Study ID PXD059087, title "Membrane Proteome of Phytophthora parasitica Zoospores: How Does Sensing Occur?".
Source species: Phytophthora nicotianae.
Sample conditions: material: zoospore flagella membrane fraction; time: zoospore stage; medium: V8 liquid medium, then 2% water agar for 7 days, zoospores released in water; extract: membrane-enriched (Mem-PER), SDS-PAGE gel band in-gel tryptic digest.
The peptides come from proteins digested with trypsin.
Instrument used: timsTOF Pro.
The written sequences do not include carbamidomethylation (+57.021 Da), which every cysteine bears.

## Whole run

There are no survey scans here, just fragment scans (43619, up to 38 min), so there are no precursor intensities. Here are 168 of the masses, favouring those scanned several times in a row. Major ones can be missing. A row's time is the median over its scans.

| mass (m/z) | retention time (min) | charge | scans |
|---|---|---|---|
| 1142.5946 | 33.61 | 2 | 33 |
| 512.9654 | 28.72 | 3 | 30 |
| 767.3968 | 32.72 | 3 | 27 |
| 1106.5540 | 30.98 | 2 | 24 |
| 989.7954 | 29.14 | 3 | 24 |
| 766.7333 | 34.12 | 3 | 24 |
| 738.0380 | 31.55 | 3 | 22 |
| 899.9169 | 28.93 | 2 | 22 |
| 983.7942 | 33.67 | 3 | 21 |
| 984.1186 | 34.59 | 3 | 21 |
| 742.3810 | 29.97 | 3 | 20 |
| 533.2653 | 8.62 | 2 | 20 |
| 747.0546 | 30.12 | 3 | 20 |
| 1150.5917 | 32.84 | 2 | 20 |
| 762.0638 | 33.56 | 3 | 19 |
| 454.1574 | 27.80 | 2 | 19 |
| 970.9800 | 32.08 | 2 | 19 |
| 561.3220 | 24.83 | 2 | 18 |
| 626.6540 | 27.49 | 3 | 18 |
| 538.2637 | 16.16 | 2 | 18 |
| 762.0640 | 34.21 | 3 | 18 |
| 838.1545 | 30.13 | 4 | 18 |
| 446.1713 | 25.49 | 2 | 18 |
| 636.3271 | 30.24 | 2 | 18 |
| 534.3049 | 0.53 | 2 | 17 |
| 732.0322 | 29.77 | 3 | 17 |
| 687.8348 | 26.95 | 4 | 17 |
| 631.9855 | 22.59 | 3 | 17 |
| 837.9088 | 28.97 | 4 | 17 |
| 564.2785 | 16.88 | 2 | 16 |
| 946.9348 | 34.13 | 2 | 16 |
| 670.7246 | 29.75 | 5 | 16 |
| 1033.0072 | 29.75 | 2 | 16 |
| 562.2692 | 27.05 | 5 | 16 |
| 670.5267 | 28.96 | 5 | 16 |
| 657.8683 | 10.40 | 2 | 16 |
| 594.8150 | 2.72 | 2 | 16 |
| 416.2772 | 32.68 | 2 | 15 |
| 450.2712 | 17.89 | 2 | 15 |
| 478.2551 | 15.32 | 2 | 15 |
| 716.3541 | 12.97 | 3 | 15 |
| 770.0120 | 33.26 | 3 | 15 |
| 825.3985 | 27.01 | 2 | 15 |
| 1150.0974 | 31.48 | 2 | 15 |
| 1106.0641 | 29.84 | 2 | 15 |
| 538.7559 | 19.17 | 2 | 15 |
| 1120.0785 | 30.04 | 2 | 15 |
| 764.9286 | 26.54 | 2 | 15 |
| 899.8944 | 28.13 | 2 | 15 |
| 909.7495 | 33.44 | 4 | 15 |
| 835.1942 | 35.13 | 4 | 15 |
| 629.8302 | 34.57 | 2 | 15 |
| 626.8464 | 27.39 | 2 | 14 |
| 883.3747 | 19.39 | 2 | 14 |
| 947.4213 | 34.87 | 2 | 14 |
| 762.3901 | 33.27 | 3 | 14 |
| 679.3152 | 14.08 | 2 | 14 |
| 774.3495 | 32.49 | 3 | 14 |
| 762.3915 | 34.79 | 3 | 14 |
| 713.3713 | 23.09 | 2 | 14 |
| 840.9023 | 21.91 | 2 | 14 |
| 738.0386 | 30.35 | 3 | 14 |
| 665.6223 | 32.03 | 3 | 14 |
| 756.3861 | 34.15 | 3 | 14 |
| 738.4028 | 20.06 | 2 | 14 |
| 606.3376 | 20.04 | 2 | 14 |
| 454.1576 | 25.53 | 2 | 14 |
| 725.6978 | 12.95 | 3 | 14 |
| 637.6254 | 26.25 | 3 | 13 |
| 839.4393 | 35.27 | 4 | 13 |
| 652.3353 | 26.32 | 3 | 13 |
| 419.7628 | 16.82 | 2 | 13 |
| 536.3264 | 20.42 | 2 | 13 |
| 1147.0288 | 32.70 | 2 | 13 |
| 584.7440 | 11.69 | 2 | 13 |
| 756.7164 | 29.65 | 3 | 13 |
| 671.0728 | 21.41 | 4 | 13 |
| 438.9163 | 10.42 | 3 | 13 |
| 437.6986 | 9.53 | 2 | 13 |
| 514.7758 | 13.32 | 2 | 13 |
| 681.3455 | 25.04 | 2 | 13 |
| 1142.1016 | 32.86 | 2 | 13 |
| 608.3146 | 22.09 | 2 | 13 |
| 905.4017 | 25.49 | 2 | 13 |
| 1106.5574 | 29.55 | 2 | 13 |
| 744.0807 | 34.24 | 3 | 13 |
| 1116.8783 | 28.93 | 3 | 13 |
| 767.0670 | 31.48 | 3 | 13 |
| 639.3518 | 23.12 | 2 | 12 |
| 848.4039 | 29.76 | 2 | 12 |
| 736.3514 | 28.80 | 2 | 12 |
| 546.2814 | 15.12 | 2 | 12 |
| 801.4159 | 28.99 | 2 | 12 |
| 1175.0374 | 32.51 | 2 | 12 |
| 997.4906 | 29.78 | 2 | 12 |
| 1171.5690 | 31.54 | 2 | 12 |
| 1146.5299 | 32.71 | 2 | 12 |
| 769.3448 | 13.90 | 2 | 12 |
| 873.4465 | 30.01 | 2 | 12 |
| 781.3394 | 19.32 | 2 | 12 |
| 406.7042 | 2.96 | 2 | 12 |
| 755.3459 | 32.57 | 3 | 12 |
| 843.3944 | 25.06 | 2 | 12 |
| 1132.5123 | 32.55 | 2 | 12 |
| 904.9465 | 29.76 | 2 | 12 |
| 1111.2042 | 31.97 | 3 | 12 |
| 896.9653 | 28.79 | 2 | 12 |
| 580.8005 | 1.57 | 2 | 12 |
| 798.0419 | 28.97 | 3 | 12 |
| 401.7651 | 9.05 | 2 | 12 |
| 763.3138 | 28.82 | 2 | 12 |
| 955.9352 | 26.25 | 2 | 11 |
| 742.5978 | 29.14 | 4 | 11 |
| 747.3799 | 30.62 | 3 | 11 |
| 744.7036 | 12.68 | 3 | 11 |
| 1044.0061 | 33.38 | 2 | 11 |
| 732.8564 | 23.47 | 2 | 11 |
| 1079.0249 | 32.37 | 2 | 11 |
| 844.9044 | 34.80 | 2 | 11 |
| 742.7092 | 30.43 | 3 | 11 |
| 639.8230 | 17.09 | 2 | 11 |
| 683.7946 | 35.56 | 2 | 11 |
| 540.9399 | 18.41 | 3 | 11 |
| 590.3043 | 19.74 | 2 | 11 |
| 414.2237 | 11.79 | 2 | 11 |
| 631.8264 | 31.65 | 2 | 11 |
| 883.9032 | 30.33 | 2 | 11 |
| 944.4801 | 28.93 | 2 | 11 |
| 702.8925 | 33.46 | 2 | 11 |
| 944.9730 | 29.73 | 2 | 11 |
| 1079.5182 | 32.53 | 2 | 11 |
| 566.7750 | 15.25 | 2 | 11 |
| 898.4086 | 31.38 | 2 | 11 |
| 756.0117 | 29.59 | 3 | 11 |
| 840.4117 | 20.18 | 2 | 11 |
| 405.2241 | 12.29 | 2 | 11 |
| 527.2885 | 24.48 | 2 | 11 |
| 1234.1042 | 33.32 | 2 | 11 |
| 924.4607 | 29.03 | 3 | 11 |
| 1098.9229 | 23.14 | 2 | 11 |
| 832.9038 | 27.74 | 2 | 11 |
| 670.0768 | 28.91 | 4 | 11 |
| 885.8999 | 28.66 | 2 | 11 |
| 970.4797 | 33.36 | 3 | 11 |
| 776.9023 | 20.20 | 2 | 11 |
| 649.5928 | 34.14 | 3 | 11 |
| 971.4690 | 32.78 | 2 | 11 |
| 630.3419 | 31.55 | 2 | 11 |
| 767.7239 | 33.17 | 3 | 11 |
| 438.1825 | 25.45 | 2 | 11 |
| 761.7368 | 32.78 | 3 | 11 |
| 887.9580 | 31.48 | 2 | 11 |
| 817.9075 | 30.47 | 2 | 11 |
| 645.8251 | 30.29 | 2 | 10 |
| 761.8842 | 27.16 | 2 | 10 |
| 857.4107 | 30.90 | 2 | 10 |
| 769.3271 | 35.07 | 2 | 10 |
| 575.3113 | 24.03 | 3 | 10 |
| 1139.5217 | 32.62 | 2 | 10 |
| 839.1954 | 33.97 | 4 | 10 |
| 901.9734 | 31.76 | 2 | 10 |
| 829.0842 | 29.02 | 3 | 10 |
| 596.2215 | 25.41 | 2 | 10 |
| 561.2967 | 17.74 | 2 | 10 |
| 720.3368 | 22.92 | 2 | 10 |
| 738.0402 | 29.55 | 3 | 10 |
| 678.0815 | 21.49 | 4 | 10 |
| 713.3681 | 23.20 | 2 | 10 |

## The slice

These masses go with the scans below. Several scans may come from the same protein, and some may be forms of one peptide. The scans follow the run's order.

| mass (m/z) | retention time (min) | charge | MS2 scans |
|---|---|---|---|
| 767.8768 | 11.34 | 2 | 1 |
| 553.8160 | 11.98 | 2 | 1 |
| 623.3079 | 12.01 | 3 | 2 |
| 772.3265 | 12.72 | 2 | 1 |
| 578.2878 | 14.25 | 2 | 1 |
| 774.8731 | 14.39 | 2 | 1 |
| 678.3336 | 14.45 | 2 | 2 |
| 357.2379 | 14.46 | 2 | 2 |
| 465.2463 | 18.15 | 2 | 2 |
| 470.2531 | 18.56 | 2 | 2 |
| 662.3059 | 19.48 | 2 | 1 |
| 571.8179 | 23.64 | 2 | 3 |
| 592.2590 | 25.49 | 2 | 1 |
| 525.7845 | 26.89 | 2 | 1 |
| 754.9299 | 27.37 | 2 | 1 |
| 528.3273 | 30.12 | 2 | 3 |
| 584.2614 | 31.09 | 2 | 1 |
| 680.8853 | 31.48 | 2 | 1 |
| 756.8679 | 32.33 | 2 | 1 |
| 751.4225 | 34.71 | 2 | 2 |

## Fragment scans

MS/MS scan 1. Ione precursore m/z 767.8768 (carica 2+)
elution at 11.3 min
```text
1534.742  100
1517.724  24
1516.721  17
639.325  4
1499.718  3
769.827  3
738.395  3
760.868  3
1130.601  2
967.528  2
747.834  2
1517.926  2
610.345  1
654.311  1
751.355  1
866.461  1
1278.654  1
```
Ranked matches:
* QEFYTQQHNLAR [90%]
Source protein: NADH:ubiquinone oxidoreductase intermediate-associated protein 30 domain-containing protein (L914_06531, W2LEQ2)
Labelled peaks:
```text
1534.742  100 = precursor
1517.724  24 = ?
1516.721  17 = ?
639.325  4 = y10^2
1499.718  3 = ?
769.827  3 = ?
738.395  3 = y6
760.868  3 = ?
1130.601  2 = ?
967.528  2 = ?
747.834  2 = ?
1517.926  2 = ?
610.345  1 = y5
654.311  1 = ?
751.355  1 = ?
866.461  1 = y7
1278.654  1 = ?
```

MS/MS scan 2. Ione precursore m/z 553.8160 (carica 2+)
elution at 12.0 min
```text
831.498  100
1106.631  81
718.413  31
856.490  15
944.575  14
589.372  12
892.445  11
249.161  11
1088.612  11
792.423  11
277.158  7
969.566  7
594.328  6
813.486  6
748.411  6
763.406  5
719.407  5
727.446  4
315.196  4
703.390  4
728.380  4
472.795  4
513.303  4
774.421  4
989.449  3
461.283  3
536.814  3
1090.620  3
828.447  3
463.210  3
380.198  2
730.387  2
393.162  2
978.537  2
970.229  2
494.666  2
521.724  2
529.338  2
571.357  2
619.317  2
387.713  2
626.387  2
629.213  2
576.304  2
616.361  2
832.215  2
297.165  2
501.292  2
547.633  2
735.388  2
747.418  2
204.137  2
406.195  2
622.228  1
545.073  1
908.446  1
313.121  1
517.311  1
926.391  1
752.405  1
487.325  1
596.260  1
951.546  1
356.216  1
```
Ranked matches:
* HLETLPTPAK [90%]
Source protein: Alpha-L-glutamate ligase-related protein ATP-grasp domain-containing protein (AM587_10017425, W2LLG0)
Labelled peaks:
```text
831.498  100 = ?
1106.631  81 = precursor
718.413  31 = ?
856.490  15 = y8
944.575  14 = ?
589.372  12 = ?
892.445  11 = ?
249.161  11 = ?
1088.612  11 = ?
792.423  11 = b7
277.158  7 = ?
969.566  7 = y9
594.328  6 = b5
813.486  6 = ?
748.411  6 = ?
763.406  5 = ?
719.407  5 = ?
727.446  4 = y7
315.196  4 = ?
703.390  4 = ?
728.380  4 = ?
472.795  4 = ?
513.303  4 = y5
774.421  4 = b7-18
989.449  3 = ?
461.283  3 = ?
536.814  3 = ?
1090.620  3 = ?
828.447  3 = ?
463.210  3 = ?
380.198  2 = b3
730.387  2 = ?
393.162  2 = ?
978.537  2 = ?
970.229  2 = ?
494.666  2 = ?
521.724  2 = ?
529.338  2 = ?
571.357  2 = ?
619.317  2 = ?
387.713  2 = b7-18^2
626.387  2 = y6
629.213  2 = ?
576.304  2 = b5-18
616.361  2 = ?
832.215  2 = ?
297.165  2 = ?
501.292  2 = ?
547.633  2 = ?
735.388  2 = ?
747.418  2 = ?
204.137  2 = ?
406.195  2 = ?
622.228  1 = ?
545.073  1 = ?
908.446  1 = ?
313.121  1 = ?
517.311  1 = ?
926.391  1 = ?
752.405  1 = ?
487.325  1 = ?
596.260  1 = ?
951.546  1 = y9-18
356.216  1 = ?
```

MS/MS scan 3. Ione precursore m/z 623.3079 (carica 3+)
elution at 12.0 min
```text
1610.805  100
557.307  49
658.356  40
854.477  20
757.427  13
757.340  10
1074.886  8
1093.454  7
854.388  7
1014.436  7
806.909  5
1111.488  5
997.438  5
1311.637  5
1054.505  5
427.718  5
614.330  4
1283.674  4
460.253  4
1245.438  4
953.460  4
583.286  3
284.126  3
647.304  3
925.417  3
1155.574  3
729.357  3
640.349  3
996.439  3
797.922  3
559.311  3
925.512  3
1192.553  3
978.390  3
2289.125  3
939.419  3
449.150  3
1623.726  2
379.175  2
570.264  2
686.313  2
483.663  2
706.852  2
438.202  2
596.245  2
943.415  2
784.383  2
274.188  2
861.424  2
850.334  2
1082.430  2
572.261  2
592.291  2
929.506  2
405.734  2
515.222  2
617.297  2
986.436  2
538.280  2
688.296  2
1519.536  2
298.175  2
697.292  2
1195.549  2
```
Ranked matches:
* EQPTEKDDAPVTPGEVR [99%]
Source protein: Sulfite oxidase (L914_19414, W2FU31)
Labelled peaks:
```text
1610.805  100 = y15
557.307  49 = y5
658.356  40 = y6
854.477  20 = y8
757.427  13 = y7
757.340  10 = ?
1074.886  8 = ?
1093.454  7 = ?
854.388  7 = ?
1014.436  7 = b9
806.909  5 = ?
1111.488  5 = b10
997.438  5 = ?
1311.637  5 = ?
1054.505  5 = ?
427.718  5 = ?
614.330  4 = ?
1283.674  4 = y12
460.253  4 = y4
1245.438  4 = ?
953.460  4 = ?
583.286  3 = ?
284.126  3 = int. DAP
647.304  3 = b12-18^2
925.417  3 = ?
1155.574  3 = y11
729.357  3 = ?
640.349  3 = y6-18
996.439  3 = b9-18
797.922  3 = ?
559.311  3 = ?
925.512  3 = y9
1192.553  3 = b11-18
978.390  3 = ?
2289.125  3 = ?
939.419  3 = ?
449.150  3 = ?
1623.726  2 = ?
379.175  2 = ?
570.264  2 = ?
686.313  2 = ?
483.663  2 = ?
706.852  2 = y13^2
438.202  2 = b4-18
596.245  2 = ?
943.415  2 = b8
784.383  2 = ?
274.188  2 = y2
861.424  2 = y16-17^2
850.334  2 = ?
1082.430  2 = ?
572.261  2 = ?
592.291  2 = ?
929.506  2 = ?
405.734  2 = ?
515.222  2 = ?
617.297  2 = precursor-18^3
986.436  2 = ?
538.280  2 = ?
688.296  2 = ?
1519.536  2 = ?
298.175  2 = int. PVT
697.292  2 = ?
1195.549  2 = ?
```

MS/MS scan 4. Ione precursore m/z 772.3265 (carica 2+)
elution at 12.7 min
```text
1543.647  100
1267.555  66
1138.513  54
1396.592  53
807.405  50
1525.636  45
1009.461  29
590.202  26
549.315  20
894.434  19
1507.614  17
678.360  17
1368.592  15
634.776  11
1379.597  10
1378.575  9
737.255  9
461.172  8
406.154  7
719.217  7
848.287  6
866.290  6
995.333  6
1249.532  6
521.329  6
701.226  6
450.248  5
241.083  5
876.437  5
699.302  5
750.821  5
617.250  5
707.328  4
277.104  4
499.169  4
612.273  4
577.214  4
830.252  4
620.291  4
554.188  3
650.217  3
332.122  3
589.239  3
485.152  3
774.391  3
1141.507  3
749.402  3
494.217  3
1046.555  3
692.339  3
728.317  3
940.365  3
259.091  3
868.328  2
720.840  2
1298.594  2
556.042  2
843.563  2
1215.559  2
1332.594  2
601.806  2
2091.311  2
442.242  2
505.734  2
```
Ranked matches:
* VHVNVEESDEEEE [99%]
Source protein: Sulfite oxidase (L914_19414, W2FU31)
Labelled peaks:
```text
1543.647  100 = precursor
1267.555  66 = b11
1138.513  54 = b10
1396.592  53 = b12
807.405  50 = b7
1525.636  45 = ?
1009.461  29 = b9
590.202  26 = ?
549.315  20 = b5
894.434  19 = b8
1507.614  17 = ?
678.360  17 = b6
1368.592  15 = a12
634.776  11 = ?
1379.597  10 = ?
1378.575  9 = b12-18
737.255  9 = y6
461.172  8 = ?
406.154  7 = ?
719.217  7 = ?
848.287  6 = y7-18
866.290  6 = y7
995.333  6 = y8
1249.532  6 = b11-18
521.329  6 = ?
701.226  6 = ?
450.248  5 = b4
241.083  5 = ?
876.437  5 = ?
699.302  5 = ?
750.821  5 = ?
617.250  5 = ?
707.328  4 = ?
277.104  4 = y2
499.169  4 = ?
612.273  4 = ?
577.214  4 = ?
830.252  4 = ?
620.291  4 = ?
554.188  3 = ?
650.217  3 = y5
332.122  3 = ?
589.239  3 = ?
485.152  3 = ?
774.391  3 = ?
1141.507  3 = ?
749.402  3 = ?
494.217  3 = ?
1046.555  3 = ?
692.339  3 = ?
728.317  3 = ?
940.365  3 = ?
259.091  3 = y2-18
868.328  2 = ?
720.840  2 = ?
1298.594  2 = ?
556.042  2 = ?
843.563  2 = ?
1215.559  2 = ?
1332.594  2 = ?
601.806  2 = ?
2091.311  2 = ?
442.242  2 = ?
505.734  2 = ?
```

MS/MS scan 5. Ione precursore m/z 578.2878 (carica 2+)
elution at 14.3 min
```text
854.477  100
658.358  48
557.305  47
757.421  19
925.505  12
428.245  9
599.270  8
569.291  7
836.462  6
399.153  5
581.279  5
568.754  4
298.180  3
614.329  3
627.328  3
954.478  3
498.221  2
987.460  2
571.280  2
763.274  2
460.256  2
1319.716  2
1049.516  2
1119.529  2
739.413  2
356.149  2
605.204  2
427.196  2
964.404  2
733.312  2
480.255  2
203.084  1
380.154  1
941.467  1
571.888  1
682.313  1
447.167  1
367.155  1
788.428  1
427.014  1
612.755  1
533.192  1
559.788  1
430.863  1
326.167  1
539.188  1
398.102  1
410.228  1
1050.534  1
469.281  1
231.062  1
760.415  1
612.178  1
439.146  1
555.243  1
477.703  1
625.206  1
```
Relative to scan 3, this peptide measures about 712.34 Da lighter. Shared peaks include scan 3's y4, y5, y6, y7, y8 and y9. Shifted by that mass: that scan's b10 to 399.153 (b4 here).
Ranked matches:
* DDAPVTPGEVR [99%]
Source protein: Sulfite oxidase (L914_19414, W2FU31)
Labelled peaks:
```text
854.477  100 = y8
658.358  48 = y6
557.305  47 = y5
757.421  19 = y7
925.505  12 = y9
428.245  9 = ?
599.270  8 = b6
569.291  7 = ?
836.462  6 = y8-18
399.153  5 = b4
581.279  5 = ?
568.754  4 = ?
298.180  3 = int. PVT
614.329  3 = ?
627.328  3 = ?
954.478  3 = ?
498.221  2 = b5
987.460  2 = ?
571.280  2 = ?
763.274  2 = ?
460.256  2 = y4
1319.716  2 = ?
1049.516  2 = ?
1119.529  2 = ?
739.413  2 = y7-18
356.149  2 = ?
605.204  2 = ?
427.196  2 = ?
964.404  2 = ?
733.312  2 = ?
480.255  2 = ?
203.084  1 = ?
380.154  1 = ?
941.467  1 = ?
571.888  1 = ?
682.313  1 = ?
447.167  1 = ?
367.155  1 = ?
788.428  1 = ?
427.014  1 = ?
612.755  1 = ?
533.192  1 = ?
559.788  1 = ?
430.863  1 = ?
326.167  1 = ?
539.188  1 = ?
398.102  1 = ?
410.228  1 = ?
1050.534  1 = ?
469.281  1 = ?
231.062  1 = b2
760.415  1 = ?
612.178  1 = ?
439.146  1 = ?
555.243  1 = ?
477.703  1 = ?
625.206  1 = ?
```

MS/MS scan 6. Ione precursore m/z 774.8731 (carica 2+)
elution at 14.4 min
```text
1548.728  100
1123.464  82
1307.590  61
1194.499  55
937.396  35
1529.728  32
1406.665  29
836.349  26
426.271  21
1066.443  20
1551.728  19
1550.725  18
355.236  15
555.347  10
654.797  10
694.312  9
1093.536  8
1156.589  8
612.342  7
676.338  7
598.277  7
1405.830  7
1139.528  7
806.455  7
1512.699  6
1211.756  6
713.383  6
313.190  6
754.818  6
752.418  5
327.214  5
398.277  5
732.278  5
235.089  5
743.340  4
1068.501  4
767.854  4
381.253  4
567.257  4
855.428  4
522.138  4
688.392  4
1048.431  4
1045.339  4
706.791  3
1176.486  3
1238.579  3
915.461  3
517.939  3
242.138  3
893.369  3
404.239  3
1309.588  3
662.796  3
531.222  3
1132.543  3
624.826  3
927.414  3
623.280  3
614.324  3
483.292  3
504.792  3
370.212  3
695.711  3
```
Ranked matches:
* AAVIAGETCEEDGVK [99%]
Source protein: ESCRT-II complex subunit VPS25 (L914_01707, W2JSH0)
Labelled peaks:
```text
1548.728  100 = precursor
1123.464  82 = y10
1307.590  61 = y12
1194.499  55 = y11
937.396  35 = y8
1529.728  32 = ?
1406.665  29 = y13
836.349  26 = y7
426.271  21 = b5
1066.443  20 = y9
1551.728  19 = ?
1550.725  18 = ?
355.236  15 = b4
555.347  10 = ?
654.797  10 = ?
694.312  9 = ?
1093.536  8 = ?
1156.589  8 = ?
612.342  7 = b7
676.338  7 = ?
598.277  7 = ?
1405.830  7 = ?
1139.528  7 = ?
806.455  7 = ?
1512.699  6 = ?
1211.756  6 = ?
713.383  6 = b8
313.190  6 = ?
754.818  6 = ?
752.418  5 = ?
327.214  5 = ?
398.277  5 = a5
732.278  5 = ?
235.089  5 = ?
743.340  4 = ?
1068.501  4 = ?
767.854  4 = ?
381.253  4 = ?
567.257  4 = ?
855.428  4 = ?
522.138  4 = ?
688.392  4 = ?
1048.431  4 = y9-18
1045.339  4 = ?
706.791  3 = ?
1176.486  3 = y11-18
1238.579  3 = ?
915.461  3 = ?
517.939  3 = ?
242.138  3 = ?
893.369  3 = ?
404.239  3 = ?
1309.588  3 = ?
662.796  3 = ?
531.222  3 = ?
1132.543  3 = ?
624.826  3 = ?
927.414  3 = ?
623.280  3 = ?
614.324  3 = ?
483.292  3 = b6
504.792  3 = ?
370.212  3 = ?
695.711  3 = ?
```

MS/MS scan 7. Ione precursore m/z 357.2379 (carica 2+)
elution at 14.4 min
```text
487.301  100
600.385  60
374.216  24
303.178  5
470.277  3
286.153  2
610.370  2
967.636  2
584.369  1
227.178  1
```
Ranked matches:
* ILLAAGR [99%]
Source protein: Sulfite oxidase (L914_19414, W2FU31)
Labelled peaks:
```text
487.301  100 = y5
600.385  60 = y6
374.216  24 = y4
303.178  5 = y3
470.277  3 = y5-17
286.153  2 = y3-17
610.370  2 = ?
967.636  2 = ?
584.369  1 = ?
227.178  1 = b2
```

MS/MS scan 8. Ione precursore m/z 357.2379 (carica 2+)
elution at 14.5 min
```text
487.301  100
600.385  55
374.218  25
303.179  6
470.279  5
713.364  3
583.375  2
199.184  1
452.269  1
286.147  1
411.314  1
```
The same precursor as scan 7 and at about the same time. The peaks in common include scan 7's y3, y4, y5 and y6.
Ranked matches:
* ILLAAGR [99%]
Source protein: Sulfite oxidase (L914_19414, W2FU31)
Labelled peaks:
```text
487.301  100 = y5
600.385  55 = y6
374.218  25 = y4
303.179  6 = y3
470.279  5 = y5-17
713.364  3 = ?
583.375  2 = ?
199.184  1 = a2
452.269  1 = ?
286.147  1 = y3-17
411.314  1 = ?
```

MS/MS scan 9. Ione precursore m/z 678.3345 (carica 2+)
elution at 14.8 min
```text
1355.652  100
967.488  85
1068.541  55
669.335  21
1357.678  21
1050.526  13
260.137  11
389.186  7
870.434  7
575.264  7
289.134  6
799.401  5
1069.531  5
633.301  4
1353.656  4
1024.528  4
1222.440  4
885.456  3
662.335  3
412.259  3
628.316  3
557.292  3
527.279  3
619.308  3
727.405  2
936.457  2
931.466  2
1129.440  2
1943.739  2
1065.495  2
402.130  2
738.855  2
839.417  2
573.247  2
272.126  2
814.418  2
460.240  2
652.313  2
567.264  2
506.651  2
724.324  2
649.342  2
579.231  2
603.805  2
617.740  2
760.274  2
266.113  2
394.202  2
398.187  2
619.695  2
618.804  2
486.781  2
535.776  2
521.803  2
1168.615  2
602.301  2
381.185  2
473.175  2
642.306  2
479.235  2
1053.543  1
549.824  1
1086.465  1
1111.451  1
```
Ranked matches:
* TWTPAELHESGK [99%]
Source protein: Sulfite oxidase (L914_19414, W2FU31)
Labelled peaks:
```text
1355.652  100 = ?
967.488  85 = y9
1068.541  55 = y10
669.335  21 = precursor-18^2
1357.678  21 = ?
1050.526  13 = y10-18
260.137  11 = a2
389.186  7 = b3
870.434  7 = y8
575.264  7 = ?
289.134  6 = ?
799.401  5 = b7
1069.531  5 = ?
633.301  4 = ?
1353.656  4 = ?
1024.528  4 = ?
1222.440  4 = ?
885.456  3 = ?
662.335  3 = ?
412.259  3 = ?
628.316  3 = ?
557.292  3 = ?
527.279  3 = ?
619.308  3 = y11-17^2
727.405  2 = ?
936.457  2 = b8
931.466  2 = ?
1129.440  2 = ?
1943.739  2 = ?
1065.495  2 = b9
402.130  2 = ?
738.855  2 = ?
839.417  2 = ?
573.247  2 = ?
272.126  2 = ?
814.418  2 = ?
460.240  2 = ?
652.313  2 = ?
567.264  2 = ?
506.651  2 = ?
724.324  2 = ?
649.342  2 = ?
579.231  2 = ?
603.805  2 = ?
617.740  2 = ?
760.274  2 = ?
266.113  2 = ?
394.202  2 = ?
398.187  2 = ?
619.695  2 = ?
618.804  2 = y11-18^2
486.781  2 = ?
535.776  2 = ?
521.803  2 = ?
1168.615  2 = ?
602.301  2 = ?
381.185  2 = ?
473.175  2 = ?
642.306  2 = ?
479.235  2 = ?
1053.543  1 = ?
549.824  1 = ?
1086.465  1 = ?
1111.451  1 = ?
```

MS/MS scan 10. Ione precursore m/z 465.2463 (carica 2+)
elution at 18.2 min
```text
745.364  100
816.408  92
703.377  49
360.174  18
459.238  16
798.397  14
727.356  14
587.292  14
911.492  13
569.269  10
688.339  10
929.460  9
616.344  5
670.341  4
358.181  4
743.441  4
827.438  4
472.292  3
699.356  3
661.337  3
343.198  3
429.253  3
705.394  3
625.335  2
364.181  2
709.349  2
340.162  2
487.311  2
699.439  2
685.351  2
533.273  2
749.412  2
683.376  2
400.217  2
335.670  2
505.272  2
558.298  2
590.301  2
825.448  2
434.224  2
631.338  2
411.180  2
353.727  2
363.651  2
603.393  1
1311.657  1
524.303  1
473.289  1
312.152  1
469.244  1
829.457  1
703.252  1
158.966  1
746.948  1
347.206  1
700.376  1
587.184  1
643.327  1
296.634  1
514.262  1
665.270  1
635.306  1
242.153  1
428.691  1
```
Ranked matches: no confident match

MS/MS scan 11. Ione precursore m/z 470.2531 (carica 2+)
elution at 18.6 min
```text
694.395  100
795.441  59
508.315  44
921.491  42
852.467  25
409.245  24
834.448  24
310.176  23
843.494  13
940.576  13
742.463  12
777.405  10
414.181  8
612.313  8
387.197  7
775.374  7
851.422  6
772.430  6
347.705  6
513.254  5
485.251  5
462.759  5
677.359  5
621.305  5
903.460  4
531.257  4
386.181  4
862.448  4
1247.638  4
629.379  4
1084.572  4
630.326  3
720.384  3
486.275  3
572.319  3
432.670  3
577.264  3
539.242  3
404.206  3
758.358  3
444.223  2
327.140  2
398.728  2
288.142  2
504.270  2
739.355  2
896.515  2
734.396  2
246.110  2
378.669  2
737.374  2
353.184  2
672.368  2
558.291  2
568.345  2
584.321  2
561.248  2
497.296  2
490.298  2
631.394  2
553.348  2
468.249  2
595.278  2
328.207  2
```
Ranked matches:
* SGTWVVYK [99%]
Source protein: Sulfite oxidase (L914_19414, W2FU31)
Labelled peaks:
```text
694.395  100 = y5
795.441  59 = y6
508.315  44 = y4
921.491  42 = ?
852.467  25 = y7
409.245  24 = y3
834.448  24 = y7-18
310.176  23 = y2
843.494  13 = ?
940.576  13 = ?
742.463  12 = ?
777.405  10 = ?
414.181  8 = b4-18
612.313  8 = b6-18
387.197  7 = ?
775.374  7 = b7-18
851.422  6 = ?
772.430  6 = ?
347.705  6 = y5^2
513.254  5 = b5-18
485.251  5 = ?
462.759  5 = ?
677.359  5 = y5-17
621.305  5 = ?
903.460  4 = ?
531.257  4 = b5
386.181  4 = ?
862.448  4 = ?
1247.638  4 = ?
629.379  4 = ?
1084.572  4 = ?
630.326  3 = b6
720.384  3 = ?
486.275  3 = int. TWVV
572.319  3 = ?
432.670  3 = ?
577.264  3 = ?
539.242  3 = ?
404.206  3 = ?
758.358  3 = ?
444.223  2 = int. GTWV
327.140  2 = ?
398.728  2 = ?
288.142  2 = ?
504.270  2 = ?
739.355  2 = ?
896.515  2 = ?
734.396  2 = ?
246.110  2 = b3
378.669  2 = ?
737.374  2 = ?
353.184  2 = ?
672.368  2 = ?
558.291  2 = ?
568.345  2 = ?
584.321  2 = ?
561.248  2 = ?
497.296  2 = ?
490.298  2 = ?
631.394  2 = ?
553.348  2 = ?
468.249  2 = ?
595.278  2 = ?
328.207  2 = ?
```

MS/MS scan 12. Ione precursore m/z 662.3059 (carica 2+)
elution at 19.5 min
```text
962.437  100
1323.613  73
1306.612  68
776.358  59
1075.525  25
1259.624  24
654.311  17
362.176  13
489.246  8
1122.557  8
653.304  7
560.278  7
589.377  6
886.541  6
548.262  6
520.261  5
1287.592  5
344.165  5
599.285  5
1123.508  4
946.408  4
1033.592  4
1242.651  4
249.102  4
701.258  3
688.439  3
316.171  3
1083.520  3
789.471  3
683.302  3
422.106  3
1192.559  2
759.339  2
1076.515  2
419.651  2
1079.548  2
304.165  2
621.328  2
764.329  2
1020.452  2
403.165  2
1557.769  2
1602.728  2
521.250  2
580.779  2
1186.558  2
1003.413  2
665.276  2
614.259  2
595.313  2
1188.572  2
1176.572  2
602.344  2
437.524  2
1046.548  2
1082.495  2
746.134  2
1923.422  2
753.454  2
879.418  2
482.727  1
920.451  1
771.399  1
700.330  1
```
Ranked matches:
* M[Oxidation]TIWDTAGQER [99%]
Source protein: small monomeric GTPase (L914_04947, W2NR92)
Labelled peaks:
```text
962.437  100 = y8
1323.613  73 = precursor
1306.612  68 = ?
776.358  59 = y7
1075.525  25 = y9
1259.624  24 = ?
654.311  17 = ?
362.176  13 = b3
489.246  8 = y4
1122.557  8 = ?
653.304  7 = precursor-18^2
560.278  7 = y5
589.377  6 = ?
886.541  6 = ?
548.262  6 = b4
520.261  5 = a4
1287.592  5 = ?
344.165  5 = b3-18
599.285  5 = b5-64
1123.508  4 = ?
946.408  4 = ?
1033.592  4 = ?
1242.651  4 = ?
249.102  4 = ?
701.258  3 = ?
688.439  3 = ?
316.171  3 = ?
1083.520  3 = ?
789.471  3 = ?
683.302  3 = ?
422.106  3 = ?
1192.559  2 = ?
759.339  2 = y7-17
1076.515  2 = ?
419.651  2 = ?
1079.548  2 = ?
304.165  2 = y2
621.328  2 = ?
764.329  2 = b6
1020.452  2 = b9
403.165  2 = int. WDT
1557.769  2 = ?
1602.728  2 = ?
521.250  2 = ?
580.779  2 = ?
1186.558  2 = ?
1003.413  2 = b9-17
665.276  2 = ?
614.259  2 = ?
595.313  2 = ?
1188.572  2 = ?
1176.572  2 = y10
602.344  2 = ?
437.524  2 = ?
1046.548  2 = ?
1082.495  2 = ?
746.134  2 = ?
1923.422  2 = ?
753.454  2 = ?
879.418  2 = ?
482.727  1 = ?
920.451  1 = ?
771.399  1 = ?
700.330  1 = b6-64
```

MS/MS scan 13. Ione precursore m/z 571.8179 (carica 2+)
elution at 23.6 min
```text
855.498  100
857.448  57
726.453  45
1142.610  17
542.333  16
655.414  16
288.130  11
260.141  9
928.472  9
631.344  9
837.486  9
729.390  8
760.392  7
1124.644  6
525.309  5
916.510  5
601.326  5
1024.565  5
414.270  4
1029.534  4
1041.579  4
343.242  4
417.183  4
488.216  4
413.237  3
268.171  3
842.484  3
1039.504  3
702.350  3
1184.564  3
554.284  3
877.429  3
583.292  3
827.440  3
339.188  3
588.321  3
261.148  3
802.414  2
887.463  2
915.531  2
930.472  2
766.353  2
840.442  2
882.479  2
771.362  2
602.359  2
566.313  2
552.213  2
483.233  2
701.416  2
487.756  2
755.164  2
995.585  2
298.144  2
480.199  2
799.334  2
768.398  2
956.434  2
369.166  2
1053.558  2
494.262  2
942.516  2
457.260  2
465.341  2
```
Ranked matches:
* TWEAIQAPVK [99%]
Source protein: CSC1/OSCA1-like 7TM region domain-containing protein (L914_17874, W2MFN6)
Labelled peaks:
```text
855.498  100 = y8
857.448  57 = ?
726.453  45 = y7
1142.610  17 = ?
542.333  16 = y5
655.414  16 = y6
288.130  11 = ?
260.141  9 = a2
928.472  9 = ?
631.344  9 = ?
837.486  9 = y8-18
729.390  8 = ?
760.392  7 = ?
1124.644  6 = ?
525.309  5 = y5-17
916.510  5 = ?
601.326  5 = ?
1024.565  5 = ?
414.270  4 = y4
1029.534  4 = ?
1041.579  4 = y9
343.242  4 = ?
417.183  4 = b3
488.216  4 = b4
413.237  3 = ?
268.171  3 = ?
842.484  3 = ?
1039.504  3 = ?
702.350  3 = ?
1184.564  3 = ?
554.284  3 = ?
877.429  3 = ?
583.292  3 = b5-18
827.440  3 = ?
339.188  3 = ?
588.321  3 = ?
261.148  3 = ?
802.414  2 = ?
887.463  2 = ?
915.531  2 = ?
930.472  2 = ?
766.353  2 = ?
840.442  2 = ?
882.479  2 = ?
771.362  2 = ?
602.359  2 = ?
566.313  2 = ?
552.213  2 = ?
483.233  2 = ?
701.416  2 = ?
487.756  2 = ?
755.164  2 = ?
995.585  2 = ?
298.144  2 = ?
480.199  2 = ?
799.334  2 = ?
768.398  2 = ?
956.434  2 = ?
369.166  2 = ?
1053.558  2 = ?
494.262  2 = ?
942.516  2 = ?
457.260  2 = ?
465.341  2 = ?
```

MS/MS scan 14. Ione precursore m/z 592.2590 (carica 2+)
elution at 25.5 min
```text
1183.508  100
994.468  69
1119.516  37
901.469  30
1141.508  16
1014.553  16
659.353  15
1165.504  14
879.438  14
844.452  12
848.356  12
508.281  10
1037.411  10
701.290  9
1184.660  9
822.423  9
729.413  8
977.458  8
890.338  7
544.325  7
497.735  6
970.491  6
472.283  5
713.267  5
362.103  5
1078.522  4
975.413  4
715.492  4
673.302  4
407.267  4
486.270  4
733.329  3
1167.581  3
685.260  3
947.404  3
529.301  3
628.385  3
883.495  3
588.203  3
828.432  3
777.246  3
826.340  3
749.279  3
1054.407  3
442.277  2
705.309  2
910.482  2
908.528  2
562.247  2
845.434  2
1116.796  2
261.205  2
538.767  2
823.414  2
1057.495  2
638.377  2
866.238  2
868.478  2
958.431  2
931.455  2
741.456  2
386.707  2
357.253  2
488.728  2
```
Ranked matches:
* [Acetyl]-M[Oxidation]DGYDHLFK [99%]
Source protein: small monomeric GTPase (L914_04947, W2NR92)
Labelled peaks:
```text
1183.508  100 = precursor
994.468  69 = y8
1119.516  37 = ?
901.469  30 = ?
1141.508  16 = ?
1014.553  16 = ?
659.353  15 = y5
1165.504  14 = ?
879.438  14 = y7
844.452  12 = ?
848.356  12 = ?
508.281  10 = ?
1037.411  10 = b8
701.290  9 = ?
1184.660  9 = ?
822.423  9 = y6
729.413  8 = ?
977.458  8 = ?
890.338  7 = b7
544.325  7 = y4
497.735  6 = y8^2
970.491  6 = ?
472.283  5 = ?
713.267  5 = ?
362.103  5 = b3
1078.522  4 = ?
975.413  4 = ?
715.492  4 = ?
673.302  4 = ?
407.267  4 = y3
486.270  4 = ?
733.329  3 = ?
1167.581  3 = ?
685.260  3 = ?
947.404  3 = ?
529.301  3 = ?
628.385  3 = ?
883.495  3 = ?
588.203  3 = ?
828.432  3 = ?
777.246  3 = b6
826.340  3 = b7-64
749.279  3 = ?
1054.407  3 = ?
442.277  2 = ?
705.309  2 = ?
910.482  2 = ?
908.528  2 = ?
562.247  2 = ?
845.434  2 = ?
1116.796  2 = ?
261.205  2 = ?
538.767  2 = ?
823.414  2 = ?
1057.495  2 = ?
638.377  2 = ?
866.238  2 = ?
868.478  2 = ?
958.431  2 = ?
931.455  2 = ?
741.456  2 = ?
386.707  2 = ?
357.253  2 = ?
488.728  2 = y8-18^2
```

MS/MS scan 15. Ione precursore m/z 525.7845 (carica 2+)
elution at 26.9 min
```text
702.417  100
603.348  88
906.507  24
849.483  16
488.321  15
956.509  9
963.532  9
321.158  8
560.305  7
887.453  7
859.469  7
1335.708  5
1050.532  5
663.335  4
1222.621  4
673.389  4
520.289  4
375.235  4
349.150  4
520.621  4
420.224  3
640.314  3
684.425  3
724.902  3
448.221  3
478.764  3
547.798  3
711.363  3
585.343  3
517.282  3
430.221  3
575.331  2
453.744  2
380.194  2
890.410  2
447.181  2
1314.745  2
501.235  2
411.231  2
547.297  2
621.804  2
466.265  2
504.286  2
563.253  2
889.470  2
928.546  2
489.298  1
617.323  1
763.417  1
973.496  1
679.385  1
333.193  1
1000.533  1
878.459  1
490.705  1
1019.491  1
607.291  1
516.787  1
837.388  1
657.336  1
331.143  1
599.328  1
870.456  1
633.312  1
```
Ranked matches:
* SGGFVDLTVR [99%]
Source protein: AP-4 complex subunit epsilon (AM587_10012767, A0A0W8BWE5)
Labelled peaks:
```text
702.417  100 = y6
603.348  88 = y5
906.507  24 = y8
849.483  16 = y7
488.321  15 = y4
956.509  9 = ?
963.532  9 = y9
321.158  8 = a4
560.305  7 = ?
887.453  7 = ?
859.469  7 = ?
1335.708  5 = ?
1050.532  5 = ?
663.335  4 = ?
1222.621  4 = ?
673.389  4 = ?
520.289  4 = ?
375.235  4 = y3
349.150  4 = b4
520.621  4 = ?
420.224  3 = a5
640.314  3 = ?
684.425  3 = ?
724.902  3 = ?
448.221  3 = b5
478.764  3 = ?
547.798  3 = ?
711.363  3 = ?
585.343  3 = y5-18
517.282  3 = ?
430.221  3 = ?
575.331  2 = ?
453.744  2 = ?
380.194  2 = ?
890.410  2 = ?
447.181  2 = ?
1314.745  2 = ?
501.235  2 = ?
411.231  2 = ?
547.297  2 = ?
621.804  2 = ?
466.265  2 = ?
504.286  2 = ?
563.253  2 = b6
889.470  2 = y8-17
928.546  2 = ?
489.298  1 = ?
617.323  1 = ?
763.417  1 = ?
973.496  1 = ?
679.385  1 = ?
333.193  1 = ?
1000.533  1 = ?
878.459  1 = ?
490.705  1 = ?
1019.491  1 = ?
607.291  1 = ?
516.787  1 = ?
837.388  1 = ?
657.336  1 = ?
331.143  1 = b4-18
599.328  1 = ?
870.456  1 = ?
633.312  1 = ?
```

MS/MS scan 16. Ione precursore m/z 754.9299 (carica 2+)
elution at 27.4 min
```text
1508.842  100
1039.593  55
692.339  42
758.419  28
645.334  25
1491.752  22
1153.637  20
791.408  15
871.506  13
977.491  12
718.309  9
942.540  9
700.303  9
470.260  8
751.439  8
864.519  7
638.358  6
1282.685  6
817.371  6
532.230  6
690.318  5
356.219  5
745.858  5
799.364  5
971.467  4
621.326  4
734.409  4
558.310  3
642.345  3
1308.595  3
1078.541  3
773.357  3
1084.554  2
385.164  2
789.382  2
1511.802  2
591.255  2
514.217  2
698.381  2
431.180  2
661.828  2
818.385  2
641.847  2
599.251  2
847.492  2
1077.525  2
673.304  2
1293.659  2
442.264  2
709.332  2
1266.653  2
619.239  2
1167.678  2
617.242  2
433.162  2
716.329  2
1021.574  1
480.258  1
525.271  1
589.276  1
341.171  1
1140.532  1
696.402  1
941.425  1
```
Ranked matches:
* ILENPALLSNTAPR [99%]
Source protein: small monomeric GTPase (L914_04947, W2NR92)
Labelled peaks:
```text
1508.842  100 = precursor
1039.593  55 = y10
692.339  42 = ?
758.419  28 = y7
645.334  25 = y6
1491.752  22 = ?
1153.637  20 = y11
791.408  15 = ?
871.506  13 = y8
977.491  12 = ?
718.309  9 = ?
942.540  9 = y9
700.303  9 = ?
470.260  8 = b4
751.439  8 = b7
864.519  7 = b8
638.358  6 = b6
1282.685  6 = y12
817.371  6 = ?
532.230  6 = ?
690.318  5 = ?
356.219  5 = b3
745.858  5 = ?
799.364  5 = ?
971.467  4 = ?
621.326  4 = b6-17
734.409  4 = b7-17
558.310  3 = y5
642.345  3 = ?
1308.595  3 = ?
1078.541  3 = ?
773.357  3 = ?
1084.554  2 = ?
385.164  2 = ?
789.382  2 = ?
1511.802  2 = ?
591.255  2 = ?
514.217  2 = ?
698.381  2 = y13^2
431.180  2 = ?
661.828  2 = ?
818.385  2 = ?
641.847  2 = y12^2
599.251  2 = ?
847.492  2 = b8-17
1077.525  2 = ?
673.304  2 = ?
1293.659  2 = ?
442.264  2 = ?
709.332  2 = ?
1266.653  2 = ?
619.239  2 = ?
1167.678  2 = ?
617.242  2 = ?
433.162  2 = ?
716.329  2 = ?
1021.574  1 = y10-18
480.258  1 = ?
525.271  1 = ?
589.276  1 = ?
341.171  1 = ?
1140.532  1 = ?
696.402  1 = ?
941.425  1 = ?
```

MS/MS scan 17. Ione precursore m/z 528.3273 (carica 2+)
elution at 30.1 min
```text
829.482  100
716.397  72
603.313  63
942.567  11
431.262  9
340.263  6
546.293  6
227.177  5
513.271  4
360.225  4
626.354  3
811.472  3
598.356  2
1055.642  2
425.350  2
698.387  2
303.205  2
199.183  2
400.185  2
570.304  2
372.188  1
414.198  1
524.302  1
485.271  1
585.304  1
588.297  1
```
Ranked matches:
* LLLIGDAGVGK [99%]
Source protein: small monomeric GTPase (L914_04947, W2NR92)
Labelled peaks:
```text
829.482  100 = y9
716.397  72 = y8
603.313  63 = y7
942.567  11 = y10
431.262  9 = y5
340.263  6 = b3
546.293  6 = y6
227.177  5 = b2
513.271  4 = ?
360.225  4 = y4
626.354  3 = ?
811.472  3 = y9-18
598.356  2 = ?
1055.642  2 = ?
425.350  2 = ?
698.387  2 = y8-18
303.205  2 = y3
199.183  2 = a2
400.185  2 = ?
570.304  2 = ?
372.188  1 = ?
414.198  1 = ?
524.302  1 = ?
485.271  1 = ?
585.304  1 = y7-18
588.297  1 = ?
```

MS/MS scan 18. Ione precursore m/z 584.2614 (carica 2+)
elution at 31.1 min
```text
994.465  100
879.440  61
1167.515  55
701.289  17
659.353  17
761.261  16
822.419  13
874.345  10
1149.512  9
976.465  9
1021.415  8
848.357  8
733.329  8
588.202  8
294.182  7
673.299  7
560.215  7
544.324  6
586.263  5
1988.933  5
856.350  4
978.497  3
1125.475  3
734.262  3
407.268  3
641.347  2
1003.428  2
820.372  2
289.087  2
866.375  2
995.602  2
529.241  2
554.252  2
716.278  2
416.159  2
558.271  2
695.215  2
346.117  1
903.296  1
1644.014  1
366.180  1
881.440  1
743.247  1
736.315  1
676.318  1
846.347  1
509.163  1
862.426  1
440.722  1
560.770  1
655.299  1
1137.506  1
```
Against scan 14, the neutral mass is about 16.00 Da lighter. Recurring here: that scan's y3, y4, y5, y6, y7 and y8. Shifted by that mass: that scan's b6 to 761.261, b7 to 874.345, b8 to 1021.415.
Ranked matches:
* [Acetyl]-MDGYDHLFK [99%]
Source protein: small monomeric GTPase (L914_04947, W2NR92)
Labelled peaks:
```text
994.465  100 = y8
879.440  61 = y7
1167.515  55 = precursor
701.289  17 = ?
659.353  17 = y5
761.261  16 = b6
822.419  13 = y6
874.345  10 = b7
1149.512  9 = ?
976.465  9 = y8-18
1021.415  8 = b8
848.357  8 = ?
733.329  8 = ?
588.202  8 = ?
294.182  7 = y2
673.299  7 = ?
560.215  7 = ?
544.324  6 = y4
586.263  5 = ?
1988.933  5 = ?
856.350  4 = ?
978.497  3 = ?
1125.475  3 = ?
734.262  3 = ?
407.268  3 = y3
641.347  2 = y5-18
1003.428  2 = ?
820.372  2 = ?
289.087  2 = b2
866.375  2 = ?
995.602  2 = ?
529.241  2 = int. YDHL
554.252  2 = ?
716.278  2 = ?
416.159  2 = int. YDH
558.271  2 = ?
695.215  2 = ?
346.117  1 = ?
903.296  1 = ?
1644.014  1 = ?
366.180  1 = int. DHL
881.440  1 = ?
743.247  1 = b6-18
736.315  1 = ?
676.318  1 = ?
846.347  1 = a7
509.163  1 = ?
862.426  1 = ?
440.722  1 = ?
560.770  1 = ?
655.299  1 = ?
1137.506  1 = ?
```

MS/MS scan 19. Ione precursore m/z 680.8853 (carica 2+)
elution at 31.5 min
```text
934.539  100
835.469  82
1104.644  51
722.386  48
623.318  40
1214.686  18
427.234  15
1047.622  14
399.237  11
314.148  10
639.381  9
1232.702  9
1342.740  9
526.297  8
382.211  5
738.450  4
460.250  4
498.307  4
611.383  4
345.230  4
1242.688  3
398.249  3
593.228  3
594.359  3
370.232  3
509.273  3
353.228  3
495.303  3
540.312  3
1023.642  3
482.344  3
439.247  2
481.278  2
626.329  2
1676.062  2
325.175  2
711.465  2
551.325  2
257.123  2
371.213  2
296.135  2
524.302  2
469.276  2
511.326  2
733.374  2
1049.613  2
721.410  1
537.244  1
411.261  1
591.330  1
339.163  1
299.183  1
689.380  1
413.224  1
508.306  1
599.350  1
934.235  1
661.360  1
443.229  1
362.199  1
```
Ranked matches:
* GAQGIVLVYDVAR [99%]
Source protein: small monomeric GTPase (L914_04947, W2NR92)
Labelled peaks:
```text
934.539  100 = y8
835.469  82 = y7
1104.644  51 = y10
722.386  48 = y6
623.318  40 = y5
1214.686  18 = y11-18
427.234  15 = b5
1047.622  14 = y9
399.237  11 = a5
314.148  10 = b4
639.381  9 = b7
1232.702  9 = y11
1342.740  9 = ?
526.297  8 = b6
382.211  5 = ?
738.450  4 = b8
460.250  4 = y4
498.307  4 = a6
611.383  4 = ?
345.230  4 = y3
1242.688  3 = ?
398.249  3 = ?
593.228  3 = ?
594.359  3 = ?
370.232  3 = ?
509.273  3 = b6-17
353.228  3 = ?
495.303  3 = ?
540.312  3 = ?
1023.642  3 = ?
482.344  3 = ?
439.247  2 = ?
481.278  2 = ?
626.329  2 = ?
1676.062  2 = ?
325.175  2 = ?
711.465  2 = ?
551.325  2 = ?
257.123  2 = b3
371.213  2 = ?
296.135  2 = b4-18
524.302  2 = ?
469.276  2 = ?
511.326  2 = ?
733.374  2 = ?
1049.613  2 = ?
721.410  1 = ?
537.244  1 = ?
411.261  1 = ?
591.330  1 = ?
339.163  1 = ?
299.183  1 = ?
689.380  1 = ?
413.224  1 = ?
508.306  1 = ?
599.350  1 = ?
934.235  1 = ?
661.360  1 = ?
443.229  1 = y4-17
362.199  1 = ?
```

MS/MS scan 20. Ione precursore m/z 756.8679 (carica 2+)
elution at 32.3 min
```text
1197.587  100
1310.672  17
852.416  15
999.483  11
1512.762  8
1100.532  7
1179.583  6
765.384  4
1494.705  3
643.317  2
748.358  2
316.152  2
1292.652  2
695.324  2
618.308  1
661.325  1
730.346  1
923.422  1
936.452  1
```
Ranked matches:
* SDLPTFSFDEVQK [99%]
Source protein: Sulfite oxidase (L914_19414, W2FU31)
Labelled peaks:
```text
1197.587  100 = y10
1310.672  17 = y11
852.416  15 = y7
999.483  11 = y8
1512.762  8 = ?
1100.532  7 = y9
1179.583  6 = y10-18
765.384  4 = y6
1494.705  3 = ?
643.317  2 = b6-18
748.358  2 = b7
316.152  2 = b3
1292.652  2 = y11-18
695.324  2 = ?
618.308  1 = y5
661.325  1 = b6
730.346  1 = b7-18
923.422  1 = ?
936.452  1 = ?
```

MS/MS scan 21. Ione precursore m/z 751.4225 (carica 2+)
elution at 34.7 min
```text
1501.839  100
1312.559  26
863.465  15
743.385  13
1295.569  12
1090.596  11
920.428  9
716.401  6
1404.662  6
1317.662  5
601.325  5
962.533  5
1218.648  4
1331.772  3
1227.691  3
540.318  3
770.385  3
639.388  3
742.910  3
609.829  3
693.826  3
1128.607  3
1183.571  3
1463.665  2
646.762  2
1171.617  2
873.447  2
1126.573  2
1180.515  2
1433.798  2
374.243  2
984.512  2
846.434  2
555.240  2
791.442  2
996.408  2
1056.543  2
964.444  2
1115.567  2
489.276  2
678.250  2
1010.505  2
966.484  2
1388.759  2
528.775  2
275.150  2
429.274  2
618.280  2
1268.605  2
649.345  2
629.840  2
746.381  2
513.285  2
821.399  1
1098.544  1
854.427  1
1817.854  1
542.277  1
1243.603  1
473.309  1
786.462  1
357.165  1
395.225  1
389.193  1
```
Ranked matches:
* IGIQQVFNEVVQK [99%]
Source protein: small monomeric GTPase (L914_04947, W2NR92)
Labelled peaks:
```text
1501.839  100 = precursor
1312.559  26 = ?
863.465  15 = y7
743.385  13 = ?
1295.569  12 = ?
1090.596  11 = y9
920.428  9 = ?
716.401  6 = y6
1404.662  6 = ?
1317.662  5 = ?
601.325  5 = y10-17^2
962.533  5 = y8
1218.648  4 = y10
1331.772  3 = ?
1227.691  3 = b11
540.318  3 = b5
770.385  3 = ?
639.388  3 = b6
742.910  3 = precursor-17^2
609.829  3 = y10^2
693.826  3 = ?
1128.607  3 = b10
1183.571  3 = ?
1463.665  2 = ?
646.762  2 = ?
1171.617  2 = ?
873.447  2 = ?
1126.573  2 = ?
1180.515  2 = ?
1433.798  2 = ?
374.243  2 = y3
984.512  2 = ?
846.434  2 = y7-17
555.240  2 = ?
791.442  2 = ?
996.408  2 = ?
1056.543  2 = ?
964.444  2 = ?
1115.567  2 = ?
489.276  2 = ?
678.250  2 = ?
1010.505  2 = ?
966.484  2 = ?
1388.759  2 = y12
528.775  2 = ?
275.150  2 = ?
429.274  2 = ?
618.280  2 = ?
1268.605  2 = ?
649.345  2 = ?
629.840  2 = ?
746.381  2 = ?
513.285  2 = ?
821.399  1 = ?
1098.544  1 = ?
854.427  1 = ?
1817.854  1 = ?
542.277  1 = ?
1243.603  1 = ?
473.309  1 = y4
786.462  1 = b7
357.165  1 = ?
395.225  1 = b4-17
389.193  1 = ?
```

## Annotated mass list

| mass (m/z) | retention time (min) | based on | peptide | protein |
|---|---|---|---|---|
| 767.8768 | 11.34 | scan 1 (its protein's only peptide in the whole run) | QEFYTQQHNLAR | NADH:ubiquinone oxidoreductase intermediate-associated protein 30 domain-containing protein (W2LEQ2) (rests on one peptide) |
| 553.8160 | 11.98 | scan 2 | HLETLPTPAK | Alpha-L-glutamate ligase-related protein ATP-grasp domain-containing protein (W2LLG0) |
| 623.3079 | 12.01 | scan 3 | EQPTEKDDAPVTPGEVR | Sulfite oxidase (W2FU31) |
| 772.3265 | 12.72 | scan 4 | VHVNVEESDEEEE | Sulfite oxidase (W2FU31) |
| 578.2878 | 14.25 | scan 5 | DDAPVTPGEVR | Sulfite oxidase (W2FU31) |
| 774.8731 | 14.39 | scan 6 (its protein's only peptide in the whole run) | AAVIAGETCEEDGVK | ESCRT-II complex subunit VPS25 (W2JSH0) (rests on one peptide) |
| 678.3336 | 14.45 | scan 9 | TWTPAELHESGK | Sulfite oxidase (W2FU31) |
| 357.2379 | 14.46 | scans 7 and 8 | ILLAAGR | Sulfite oxidase (W2FU31) |
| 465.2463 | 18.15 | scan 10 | not assigned | - |
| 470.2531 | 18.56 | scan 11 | SGTWVVYK | Sulfite oxidase (W2FU31) |
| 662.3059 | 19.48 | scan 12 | M[Oxidation]TIWDTAGQER | small monomeric GTPase (W2NR92) |
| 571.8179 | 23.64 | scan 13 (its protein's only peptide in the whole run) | TWEAIQAPVK | CSC1/OSCA1-like 7TM region domain-containing protein (W2MFN6) (rests on one peptide) |
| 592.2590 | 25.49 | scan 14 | [Acetyl]-M[Oxidation]DGYDHLFK | small monomeric GTPase (W2NR92) |
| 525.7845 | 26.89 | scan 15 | SGGFVDLTVR | AP-4 complex subunit epsilon (A0A0W8BWE5) |
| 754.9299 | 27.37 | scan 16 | ILENPALLSNTAPR | small monomeric GTPase (W2NR92) |
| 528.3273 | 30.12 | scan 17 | LLLIGDAGVGK | small monomeric GTPase (W2NR92) |
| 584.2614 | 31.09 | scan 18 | [Acetyl]-MDGYDHLFK | small monomeric GTPase (W2NR92) |
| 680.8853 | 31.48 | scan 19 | GAQGIVLVYDVAR | small monomeric GTPase (W2NR92) |
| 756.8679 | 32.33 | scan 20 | SDLPTFSFDEVQK | Sulfite oxidase (W2FU31) |
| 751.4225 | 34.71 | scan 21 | IGIQQVFNEVVQK | small monomeric GTPase (W2NR92) |

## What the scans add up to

- Scans 3, 4, 5, 7, 8, 9, 11 and 20: 7 peptides of Sulfite oxidase (L914_19414, W2FU31). These scans cover residues 59-88, 95-102, 121-127, 503-514 and 575-587 of its 587 residues.
- Scans 12, 14, 16, 17, 18, 19 and 21: 6 peptides of small monomeric GTPase (L914_04947, W2NR92). These scans cover residues 22-41, 79-89, 100-112 and 177-203 of its 223 residues.